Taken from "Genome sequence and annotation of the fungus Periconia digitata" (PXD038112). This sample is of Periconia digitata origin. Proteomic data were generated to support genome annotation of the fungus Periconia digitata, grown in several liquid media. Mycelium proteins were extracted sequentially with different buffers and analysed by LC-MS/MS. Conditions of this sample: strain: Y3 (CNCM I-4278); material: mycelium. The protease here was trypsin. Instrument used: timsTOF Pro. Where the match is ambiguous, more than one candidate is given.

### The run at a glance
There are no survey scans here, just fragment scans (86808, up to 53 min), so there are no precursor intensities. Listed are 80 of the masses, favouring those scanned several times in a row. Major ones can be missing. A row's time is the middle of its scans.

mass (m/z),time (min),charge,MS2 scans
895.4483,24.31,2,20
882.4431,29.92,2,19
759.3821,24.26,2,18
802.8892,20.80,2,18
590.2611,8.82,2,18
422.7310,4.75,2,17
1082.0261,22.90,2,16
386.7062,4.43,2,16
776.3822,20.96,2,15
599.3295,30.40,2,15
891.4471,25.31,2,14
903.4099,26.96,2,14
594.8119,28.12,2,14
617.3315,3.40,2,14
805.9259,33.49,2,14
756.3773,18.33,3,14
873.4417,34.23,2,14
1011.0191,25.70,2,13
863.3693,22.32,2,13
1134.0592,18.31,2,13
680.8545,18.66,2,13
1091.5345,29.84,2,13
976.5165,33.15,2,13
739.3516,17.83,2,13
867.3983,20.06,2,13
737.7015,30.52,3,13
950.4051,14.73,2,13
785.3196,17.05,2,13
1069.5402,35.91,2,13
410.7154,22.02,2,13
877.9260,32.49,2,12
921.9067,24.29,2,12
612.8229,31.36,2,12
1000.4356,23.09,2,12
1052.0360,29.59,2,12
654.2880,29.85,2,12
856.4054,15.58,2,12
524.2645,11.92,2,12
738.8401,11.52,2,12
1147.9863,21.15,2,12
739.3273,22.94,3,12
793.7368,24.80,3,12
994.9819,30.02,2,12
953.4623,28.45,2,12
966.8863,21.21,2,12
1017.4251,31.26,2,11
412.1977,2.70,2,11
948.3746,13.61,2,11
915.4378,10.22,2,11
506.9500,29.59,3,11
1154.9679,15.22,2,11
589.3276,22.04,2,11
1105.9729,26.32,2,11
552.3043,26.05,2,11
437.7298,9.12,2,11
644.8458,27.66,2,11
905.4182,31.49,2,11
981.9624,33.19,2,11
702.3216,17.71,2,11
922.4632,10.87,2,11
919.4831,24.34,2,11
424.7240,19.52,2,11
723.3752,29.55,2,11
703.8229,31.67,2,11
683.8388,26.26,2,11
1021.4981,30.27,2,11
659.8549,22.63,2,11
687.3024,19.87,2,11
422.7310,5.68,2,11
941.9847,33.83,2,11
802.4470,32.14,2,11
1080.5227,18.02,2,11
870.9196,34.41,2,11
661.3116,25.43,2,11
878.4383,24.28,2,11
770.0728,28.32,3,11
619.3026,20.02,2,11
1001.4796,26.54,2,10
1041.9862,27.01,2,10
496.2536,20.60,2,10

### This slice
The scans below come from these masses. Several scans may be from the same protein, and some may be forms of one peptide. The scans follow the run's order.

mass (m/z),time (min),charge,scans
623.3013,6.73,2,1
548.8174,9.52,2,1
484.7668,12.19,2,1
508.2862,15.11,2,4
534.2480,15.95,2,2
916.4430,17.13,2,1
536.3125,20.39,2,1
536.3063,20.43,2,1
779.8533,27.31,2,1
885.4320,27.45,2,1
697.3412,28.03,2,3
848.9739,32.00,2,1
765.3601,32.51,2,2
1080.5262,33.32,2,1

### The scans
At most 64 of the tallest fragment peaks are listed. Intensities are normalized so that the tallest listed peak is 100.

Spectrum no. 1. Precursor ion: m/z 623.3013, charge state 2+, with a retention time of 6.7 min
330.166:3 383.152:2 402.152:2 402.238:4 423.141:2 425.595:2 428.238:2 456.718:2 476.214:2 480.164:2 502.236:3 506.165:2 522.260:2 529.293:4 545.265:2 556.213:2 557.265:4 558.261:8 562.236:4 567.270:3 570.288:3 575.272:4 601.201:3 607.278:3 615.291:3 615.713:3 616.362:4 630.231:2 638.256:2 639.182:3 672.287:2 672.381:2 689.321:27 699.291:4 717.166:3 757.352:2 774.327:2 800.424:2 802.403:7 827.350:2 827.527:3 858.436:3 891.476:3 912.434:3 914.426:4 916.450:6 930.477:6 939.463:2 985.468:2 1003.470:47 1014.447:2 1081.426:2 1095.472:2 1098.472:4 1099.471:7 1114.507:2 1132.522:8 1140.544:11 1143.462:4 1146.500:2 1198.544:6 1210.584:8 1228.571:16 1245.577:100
Hits:
1. IESNINEGNQK (99%)
From: Phospho-2-dehydro-3-deoxyheptonate aldolase (PDIGIT_LOCUS13670, A0A9W4URG3)
What each peak is: 575.272 y5+, 689.321 y6+, 802.403 y7+, 916.450 y8+, 1003.470 y9+, 502.236 y9++, 1132.522 y10+, 330.166 b3+, 557.265 y5-H2O+, 558.261 y5-NH3+, 672.287 y6-NH3+, 985.468 y9-H2O+, 1114.507 y10-H2O+

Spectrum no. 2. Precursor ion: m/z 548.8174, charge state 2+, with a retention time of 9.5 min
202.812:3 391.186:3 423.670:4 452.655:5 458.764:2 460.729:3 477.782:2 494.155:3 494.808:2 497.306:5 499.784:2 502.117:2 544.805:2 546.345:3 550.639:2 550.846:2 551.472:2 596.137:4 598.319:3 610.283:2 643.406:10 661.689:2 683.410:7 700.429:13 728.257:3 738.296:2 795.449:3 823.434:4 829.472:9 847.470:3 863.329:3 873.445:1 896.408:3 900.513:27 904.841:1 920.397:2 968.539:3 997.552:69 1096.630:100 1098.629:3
Hits:
1. VPAEGPSALKK (99%)
From: Phospho-2-dehydro-3-deoxyheptonate aldolase (PDIGIT_LOCUS13670, A0A9W4URG3)
What each peak is: 643.406 y6+, 700.429 y7+, 829.472 y8+, 900.513 y9+, 997.552 y10+, 683.410 y7-NH3+, 1096.630 precursor+, 497.306 int(PSALK)

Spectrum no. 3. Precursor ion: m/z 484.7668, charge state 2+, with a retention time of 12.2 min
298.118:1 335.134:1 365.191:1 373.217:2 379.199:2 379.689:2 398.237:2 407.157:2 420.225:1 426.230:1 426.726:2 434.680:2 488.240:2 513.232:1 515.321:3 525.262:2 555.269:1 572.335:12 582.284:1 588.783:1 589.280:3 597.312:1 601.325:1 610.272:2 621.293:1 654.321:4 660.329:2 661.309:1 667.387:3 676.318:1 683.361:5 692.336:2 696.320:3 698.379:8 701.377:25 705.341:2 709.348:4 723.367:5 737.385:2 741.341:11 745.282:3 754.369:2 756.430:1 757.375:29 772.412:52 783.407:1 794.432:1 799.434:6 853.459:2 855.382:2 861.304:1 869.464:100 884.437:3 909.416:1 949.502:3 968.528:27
Relative to scan 2, the neutral mass is about 128.10 Da lighter. Shifted by that mass: scan 2's y7+ to 572.335 (y6+ here), y8+ to 701.377 (y7+ here), y9+ to 772.412 (y8+ here), y10+ to 869.464 (y9+ here).
Hits:
1. VPAEGPSALK (99%)
From: Phospho-2-dehydro-3-deoxyheptonate aldolase (PDIGIT_LOCUS13670, A0A9W4URG3)
What each peak is: 572.335 y6+, 701.377 y7+, 772.412 y8+, 869.464 y9+, 709.348 b8+, 683.361 y7-H2O+, 426.230 y9-H2O++, 426.726 y9-NH3++, 379.199 b4-H2O+, 968.528 precursor+

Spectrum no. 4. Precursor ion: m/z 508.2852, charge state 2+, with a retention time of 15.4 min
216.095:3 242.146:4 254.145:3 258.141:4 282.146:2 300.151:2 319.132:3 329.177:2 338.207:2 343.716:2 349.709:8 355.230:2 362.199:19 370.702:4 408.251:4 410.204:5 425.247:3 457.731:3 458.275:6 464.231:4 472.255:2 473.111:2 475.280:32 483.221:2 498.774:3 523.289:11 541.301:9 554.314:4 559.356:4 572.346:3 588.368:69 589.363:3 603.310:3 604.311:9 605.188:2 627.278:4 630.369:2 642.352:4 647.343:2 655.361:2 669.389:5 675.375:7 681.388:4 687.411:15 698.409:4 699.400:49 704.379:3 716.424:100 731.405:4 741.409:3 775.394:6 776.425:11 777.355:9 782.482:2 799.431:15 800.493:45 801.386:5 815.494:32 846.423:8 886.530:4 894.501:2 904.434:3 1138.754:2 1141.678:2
Hits:
1. EAVQIISQK (99%)
From: Phospho-2-dehydro-3-deoxyheptonate aldolase (PDIGIT_LOCUS13670, A0A9W4URG3)
What each peak is: 362.199 y3+, 475.280 y4+, 588.368 y5+, 716.424 y6+, 815.494 y7+, 408.251 y7++, 886.530 y8+, 300.151 b3+, 541.301 b5+, 741.409 b7+, 258.141 y2-NH3+, 698.409 y6-H2O+, 699.400 y6-NH3+, 349.709 y6-H2O++, 282.146 b3-H2O+, 410.204 b4-H2O+, 523.289 b5-H2O+, 216.095 int(SQ), 242.146 int(QI), 329.177 int(ISQ), 355.230 int(QII)

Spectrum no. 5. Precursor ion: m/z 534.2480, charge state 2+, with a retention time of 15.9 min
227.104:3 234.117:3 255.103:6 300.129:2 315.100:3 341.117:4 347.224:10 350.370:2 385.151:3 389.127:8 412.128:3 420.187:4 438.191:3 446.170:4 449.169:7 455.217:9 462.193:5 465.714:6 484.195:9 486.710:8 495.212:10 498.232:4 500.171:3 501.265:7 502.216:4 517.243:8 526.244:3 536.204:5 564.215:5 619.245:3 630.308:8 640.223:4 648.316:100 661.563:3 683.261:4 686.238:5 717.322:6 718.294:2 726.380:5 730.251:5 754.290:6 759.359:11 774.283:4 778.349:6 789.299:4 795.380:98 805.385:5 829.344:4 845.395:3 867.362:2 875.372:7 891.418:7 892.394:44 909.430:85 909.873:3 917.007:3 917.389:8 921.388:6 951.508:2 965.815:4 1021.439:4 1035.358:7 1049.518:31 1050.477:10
Hits:
1. GTNFDADSIK (99%)
From: Phospho-2-dehydro-3-deoxyheptonate aldolase (PDIGIT_LOCUS13670, A0A9W4URG3)
What each peak is: 347.224 y3+, 648.316 y6+, 795.380 y7+, 909.430 y8+, 455.217 y8++, 420.187 b4+, 921.388 b9+, 630.308 y6-H2O+, 778.349 y7-NH3+, 891.418 y8-H2O+, 892.394 y8-NH3+, 255.103 b3-H2O+, 389.127 int(DADS)

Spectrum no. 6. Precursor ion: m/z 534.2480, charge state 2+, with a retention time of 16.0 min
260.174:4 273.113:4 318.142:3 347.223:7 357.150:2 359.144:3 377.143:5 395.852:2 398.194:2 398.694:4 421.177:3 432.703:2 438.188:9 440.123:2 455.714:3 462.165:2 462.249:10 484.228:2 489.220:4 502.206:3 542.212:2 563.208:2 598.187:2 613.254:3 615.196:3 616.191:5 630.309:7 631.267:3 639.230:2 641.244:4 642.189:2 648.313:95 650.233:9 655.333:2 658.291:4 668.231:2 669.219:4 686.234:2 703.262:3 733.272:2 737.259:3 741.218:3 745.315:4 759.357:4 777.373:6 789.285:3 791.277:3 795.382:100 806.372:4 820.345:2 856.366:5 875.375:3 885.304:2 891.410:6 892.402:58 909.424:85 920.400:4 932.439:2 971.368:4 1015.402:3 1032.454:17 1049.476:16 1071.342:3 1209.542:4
The same precursor as scan 5 and at about the same time. Shared peaks include scan 5's y3+, y6+, y7+ and y8+.
Hits:
1. GTNFDADSIK (99%)
From: Phospho-2-dehydro-3-deoxyheptonate aldolase (PDIGIT_LOCUS13670, A0A9W4URG3)
What each peak is: 347.223 y3+, 462.249 y4+, 648.313 y6+, 795.382 y7+, 398.194 y7++, 909.424 y8+, 273.113 b3+, 630.309 y6-H2O+, 777.373 y7-H2O+, 891.410 y8-H2O+, 892.402 y8-NH3+, 703.262 b7-H2O+, 791.277 b8-NH3+, 377.143 int(NFD)

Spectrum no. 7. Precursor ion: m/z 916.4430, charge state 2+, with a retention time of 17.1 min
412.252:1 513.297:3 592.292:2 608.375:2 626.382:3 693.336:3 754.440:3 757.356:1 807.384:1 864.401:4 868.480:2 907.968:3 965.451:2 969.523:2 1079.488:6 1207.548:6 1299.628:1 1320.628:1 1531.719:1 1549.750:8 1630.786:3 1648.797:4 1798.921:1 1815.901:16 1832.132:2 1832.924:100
Hits: not identified
A peptide near this m/z would explain some peaks: IAVQTLQNTGNTTDQTK (2+), giving 412.252 b4+, 592.292 y5+, 807.384 y7+, 864.401 y8+, 965.451 y9+, 1207.548 y11+, 1549.750 y14+

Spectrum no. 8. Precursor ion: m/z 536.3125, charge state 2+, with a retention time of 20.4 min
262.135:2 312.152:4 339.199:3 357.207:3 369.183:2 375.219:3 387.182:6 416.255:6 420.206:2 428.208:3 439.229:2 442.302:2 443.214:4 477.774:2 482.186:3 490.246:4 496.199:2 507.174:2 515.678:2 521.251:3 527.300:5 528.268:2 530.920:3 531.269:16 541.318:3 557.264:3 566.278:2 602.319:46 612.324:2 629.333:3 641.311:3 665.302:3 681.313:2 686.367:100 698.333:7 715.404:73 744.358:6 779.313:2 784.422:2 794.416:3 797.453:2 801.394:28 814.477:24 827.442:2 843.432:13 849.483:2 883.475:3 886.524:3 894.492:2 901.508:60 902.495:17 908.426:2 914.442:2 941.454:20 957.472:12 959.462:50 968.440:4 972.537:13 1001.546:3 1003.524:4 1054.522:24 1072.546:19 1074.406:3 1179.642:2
Hits:
1. VASVIADQIR (99%)
From: Phospho-2-dehydro-3-deoxyheptonate aldolase (PDIGIT_LOCUS13670, A0A9W4URG3)
What each peak is: 416.255 y3+, 602.319 y5+, 715.404 y6+, 814.477 y7+, 901.508 y8+, 972.537 y9+, 357.207 b4+, 784.422 b8+, 797.453 y7-NH3+, 883.475 y8-H2O+, 477.774 y9-H2O++, 339.199 b4-H2O+, 527.300 precursor-H2O++, 428.208 int(IADQ)

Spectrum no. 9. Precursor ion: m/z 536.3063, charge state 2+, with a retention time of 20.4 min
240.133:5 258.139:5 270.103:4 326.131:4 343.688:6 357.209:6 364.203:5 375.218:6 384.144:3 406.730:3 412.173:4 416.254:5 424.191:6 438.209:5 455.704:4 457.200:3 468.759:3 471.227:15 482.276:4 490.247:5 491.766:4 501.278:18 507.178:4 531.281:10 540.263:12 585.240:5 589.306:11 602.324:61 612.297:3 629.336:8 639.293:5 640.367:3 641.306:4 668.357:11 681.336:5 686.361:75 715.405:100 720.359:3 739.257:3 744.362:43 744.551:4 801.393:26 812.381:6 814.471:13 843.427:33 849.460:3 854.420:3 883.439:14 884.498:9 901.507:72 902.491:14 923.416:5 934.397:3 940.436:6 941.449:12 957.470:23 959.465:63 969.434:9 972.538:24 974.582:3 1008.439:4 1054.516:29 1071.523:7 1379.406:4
The same precursor as scan 8 and at about the same time. Shared peaks include that scan's b4+, y3+, y5+, y6+, y7+, y8+ and y9+.
Hits:
1. VASVIADQIR (99%)
From: Phospho-2-dehydro-3-deoxyheptonate aldolase (PDIGIT_LOCUS13670, A0A9W4URG3)
What each peak is: 416.254 y3+, 531.281 y4+, 602.324 y5+, 715.405 y6+, 814.471 y7+, 901.507 y8+, 972.538 y9+, 258.139 b3+, 357.209 b4+, 240.133 b3-H2O+

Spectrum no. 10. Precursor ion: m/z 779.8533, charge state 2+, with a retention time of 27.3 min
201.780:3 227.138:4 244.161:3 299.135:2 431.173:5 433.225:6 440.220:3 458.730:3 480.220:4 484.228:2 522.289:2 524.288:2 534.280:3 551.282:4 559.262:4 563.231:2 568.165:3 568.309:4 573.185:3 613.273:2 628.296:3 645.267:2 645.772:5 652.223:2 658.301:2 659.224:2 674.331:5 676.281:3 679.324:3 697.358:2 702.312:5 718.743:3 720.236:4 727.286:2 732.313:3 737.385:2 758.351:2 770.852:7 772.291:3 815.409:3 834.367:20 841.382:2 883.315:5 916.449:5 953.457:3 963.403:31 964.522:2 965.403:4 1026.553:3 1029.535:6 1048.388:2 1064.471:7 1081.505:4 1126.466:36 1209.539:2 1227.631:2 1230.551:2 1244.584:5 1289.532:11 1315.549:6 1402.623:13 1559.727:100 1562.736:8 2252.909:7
Hits:
1. GVLYYEC(+57.02)DISDPK (99%)
From: Short-chain dehydrogenase/reductase 3 (PDIGIT_LOCUS3749, A0A9W4U778)
What each peak is: 244.161 y2+, 674.331 y6+, 834.367 y7+, 963.403 y8+, 1126.466 y9+, 1289.532 y10+, 645.267 y10++, 1402.623 y11+, 1315.549 b11+, 227.138 y2-NH3+, 770.852 precursor-H2O++, 431.173 int(DISD), 568.165 int(YEC(+57.02)D)

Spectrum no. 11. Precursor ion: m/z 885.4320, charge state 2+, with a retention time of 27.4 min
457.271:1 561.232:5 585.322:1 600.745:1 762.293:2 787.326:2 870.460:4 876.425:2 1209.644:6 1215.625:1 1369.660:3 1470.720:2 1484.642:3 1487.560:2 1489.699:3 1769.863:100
Hits:
1. LGETC(+57.02)PELGLDQPGGVK (90%)
From: Isochorismatase-like domain-containing protein (PDIGIT_LOCUS7457, A0A9W4XJM8)
What each peak is: 457.271 y5+, 870.460 y9+, 1209.644 y12+, 1470.720 y14+, 561.232 b5+, 787.326 b7+, 876.425 precursor-H2O++, 1769.863 precursor+

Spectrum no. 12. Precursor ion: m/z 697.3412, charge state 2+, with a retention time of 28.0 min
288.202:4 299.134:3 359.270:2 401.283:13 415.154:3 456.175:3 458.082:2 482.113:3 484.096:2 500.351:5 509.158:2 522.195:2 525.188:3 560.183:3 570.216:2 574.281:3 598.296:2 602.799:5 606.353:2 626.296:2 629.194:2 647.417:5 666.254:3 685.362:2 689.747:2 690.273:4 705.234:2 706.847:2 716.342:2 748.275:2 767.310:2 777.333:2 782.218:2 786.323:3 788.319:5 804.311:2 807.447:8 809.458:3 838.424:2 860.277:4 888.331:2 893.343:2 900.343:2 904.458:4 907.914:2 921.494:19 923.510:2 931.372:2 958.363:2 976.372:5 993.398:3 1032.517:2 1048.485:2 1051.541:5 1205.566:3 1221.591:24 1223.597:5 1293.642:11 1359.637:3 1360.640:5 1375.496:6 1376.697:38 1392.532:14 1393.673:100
Hits:
1. TAGNENC(+57.02)FVILR (99%)
From: Phospho-2-dehydro-3-deoxyheptonate aldolase (PDIGIT_LOCUS13670, A0A9W4URG3)
What each peak is: 288.202 y2+, 401.283 y3+, 500.351 y4+, 647.417 y5+, 807.447 y6+, 921.494 y7+, 1221.591 y10+, 993.398 b9+, 904.458 y7-NH3+, 1032.517 y8-H2O+, 574.281 y9-NH3++, 976.372 b9-NH3+, 1393.673 precursor+, 415.154 int(GNEN)

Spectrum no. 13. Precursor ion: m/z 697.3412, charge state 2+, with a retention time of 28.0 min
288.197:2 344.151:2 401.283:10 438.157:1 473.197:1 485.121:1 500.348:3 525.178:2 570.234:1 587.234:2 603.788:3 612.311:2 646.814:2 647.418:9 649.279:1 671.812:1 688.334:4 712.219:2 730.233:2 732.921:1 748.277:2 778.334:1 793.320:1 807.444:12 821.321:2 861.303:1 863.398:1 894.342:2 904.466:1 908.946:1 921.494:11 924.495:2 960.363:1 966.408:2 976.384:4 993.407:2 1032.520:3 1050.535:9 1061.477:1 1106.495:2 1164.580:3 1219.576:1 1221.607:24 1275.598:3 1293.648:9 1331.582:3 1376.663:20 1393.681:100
The same precursor as scan 12 and at about the same time. Shared peaks include that scan's b9+, y3+, y4+, y5+, y6+, y7+ and y10+.
Hits:
1. TAGNENC(+57.02)FVILR (99%)
From: Phospho-2-dehydro-3-deoxyheptonate aldolase (PDIGIT_LOCUS13670, A0A9W4URG3)
What each peak is: 401.283 y3+, 500.348 y4+, 647.418 y5+, 807.444 y6+, 921.494 y7+, 1050.535 y8+, 1164.580 y9+, 1221.607 y10+, 646.814 y11++, 344.151 b4+, 473.197 b5+, 587.234 b6+, 894.342 b8+, 993.407 b9+, 1106.495 b10+, 1219.576 b11+, 904.466 y7-NH3+, 1032.520 y8-H2O+, 1275.598 y11-NH3+, 730.233 b7-NH3+, 976.384 b9-NH3+, 688.334 precursor-H2O++, 1393.681 precursor+

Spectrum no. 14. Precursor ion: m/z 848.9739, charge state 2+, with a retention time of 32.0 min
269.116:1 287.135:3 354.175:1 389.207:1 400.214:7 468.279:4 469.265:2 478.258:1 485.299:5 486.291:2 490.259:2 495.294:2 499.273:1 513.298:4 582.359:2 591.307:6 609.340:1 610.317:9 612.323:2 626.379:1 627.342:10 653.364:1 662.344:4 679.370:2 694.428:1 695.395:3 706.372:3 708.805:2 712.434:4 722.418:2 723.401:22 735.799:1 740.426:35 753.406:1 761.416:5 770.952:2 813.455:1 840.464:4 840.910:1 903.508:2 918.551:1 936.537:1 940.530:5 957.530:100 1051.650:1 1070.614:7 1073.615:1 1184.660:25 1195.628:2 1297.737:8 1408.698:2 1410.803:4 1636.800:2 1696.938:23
Hits:
1. ASQILNIPVVATTQNK (99%)
From: Isochorismatase-like domain-containing protein (PDIGIT_LOCUS7457, A0A9W4XJM8)
What each peak is: 389.207 y3+, 490.259 y4+, 591.307 y5+, 662.344 y6+, 761.416 y7+, 957.530 y9+, 1070.614 y10+, 1184.660 y11+, 1297.737 y12+, 1410.803 y13+, 813.455 y15++, 287.135 b3+, 400.214 b4+, 513.298 b5+, 627.342 b6+, 740.426 b7+, 936.537 b9+, 495.294 b5-H2O+, 609.340 b6-H2O+, 610.317 b6-NH3+, 722.418 b7-H2O+, 723.401 b7-NH3+, 918.551 b9-H2O+, 712.434 a7+, 840.464 precursor-NH3++, 1696.938 precursor+, 468.279 int(PVVAT)

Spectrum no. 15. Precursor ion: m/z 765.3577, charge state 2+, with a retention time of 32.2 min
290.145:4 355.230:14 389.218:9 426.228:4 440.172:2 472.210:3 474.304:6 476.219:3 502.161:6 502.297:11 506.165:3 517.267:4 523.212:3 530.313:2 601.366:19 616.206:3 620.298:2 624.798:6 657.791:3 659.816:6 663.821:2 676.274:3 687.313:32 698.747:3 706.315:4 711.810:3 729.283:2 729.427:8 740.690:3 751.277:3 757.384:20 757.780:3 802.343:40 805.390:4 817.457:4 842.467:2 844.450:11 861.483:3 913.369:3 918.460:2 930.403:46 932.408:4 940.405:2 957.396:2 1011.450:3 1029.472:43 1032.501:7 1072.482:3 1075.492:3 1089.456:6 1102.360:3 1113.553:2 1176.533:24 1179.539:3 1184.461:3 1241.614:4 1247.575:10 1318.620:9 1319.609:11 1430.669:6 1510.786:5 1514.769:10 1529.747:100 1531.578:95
Hits: no peptide assigned
A peptide near this m/z would explain some peaks: VLAAFVQDPNWDR (2+), giving 290.145 y2+, 729.427 b7+, 802.343 y6+, 930.403 y7+, 1029.472 y8+, 1247.575 y10+, 1318.620 y11+

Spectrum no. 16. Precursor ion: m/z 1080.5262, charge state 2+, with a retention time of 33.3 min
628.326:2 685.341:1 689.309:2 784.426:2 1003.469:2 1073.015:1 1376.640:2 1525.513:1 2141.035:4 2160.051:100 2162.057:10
Hits:
1. AGETGIVGVMIESNINEGNQK (90%)
From: Phospho-2-dehydro-3-deoxyheptonate aldolase (PDIGIT_LOCUS13670, A0A9W4URG3)
What each peak is: 689.309 y6+, 1003.469 y9+, 1376.640 y12+, 628.326 b7+, 685.341 b8+, 784.426 b9+, 2160.051 precursor+

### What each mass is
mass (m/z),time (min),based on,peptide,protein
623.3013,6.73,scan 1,IESNINEGNQK,Phospho-2-dehydro-3-deoxyheptonate aldolase (A0A9W4URG3)
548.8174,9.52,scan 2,VPAEGPSALKK,Phospho-2-dehydro-3-deoxyheptonate aldolase (A0A9W4URG3)
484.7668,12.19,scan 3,VPAEGPSALK,Phospho-2-dehydro-3-deoxyheptonate aldolase (A0A9W4URG3)
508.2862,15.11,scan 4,EAVQIISQK,Phospho-2-dehydro-3-deoxyheptonate aldolase (A0A9W4URG3)
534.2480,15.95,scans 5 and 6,GTNFDADSIK,Phospho-2-dehydro-3-deoxyheptonate aldolase (A0A9W4URG3)
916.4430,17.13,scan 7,unknown,-
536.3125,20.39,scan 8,VASVIADQIR,Phospho-2-dehydro-3-deoxyheptonate aldolase (A0A9W4URG3)
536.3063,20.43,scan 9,VASVIADQIR,Phospho-2-dehydro-3-deoxyheptonate aldolase (A0A9W4URG3)
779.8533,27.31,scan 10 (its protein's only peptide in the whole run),GVLYYEC(+57.02)DISDPK,Short-chain dehydrogenase/reductase 3 (A0A9W4U778) (rests on one peptide)
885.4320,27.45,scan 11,LGETC(+57.02)PELGLDQPGGVK,Isochorismatase-like domain-containing protein (A0A9W4XJM8)
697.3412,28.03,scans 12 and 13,TAGNENC(+57.02)FVILR,Phospho-2-dehydro-3-deoxyheptonate aldolase (A0A9W4URG3)
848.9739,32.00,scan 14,ASQILNIPVVATTQNK,Isochorismatase-like domain-containing protein (A0A9W4XJM8)
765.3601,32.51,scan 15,unknown,-
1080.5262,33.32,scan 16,AGETGIVGVMIESNINEGNQK,Phospho-2-dehydro-3-deoxyheptonate aldolase (A0A9W4URG3)

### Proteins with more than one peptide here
- Scans 1, 2, 3, 4, 5, 6, 8, 9, 12, 13 and 16: 8 peptides of Phospho-2-dehydro-3-deoxyheptonate aldolase (PDIGIT_LOCUS13670, A0A9W4URG3). These scans cover residues 58-66, 239-250, 255-264 and 298-339 of its 379 residues.
- Scans 11 and 14: 2 peptides of Isochorismatase-like domain-containing protein (PDIGIT_LOCUS7457, A0A9W4XJM8). These scans cover residues 120-135 and 138-154 of its 282 residues.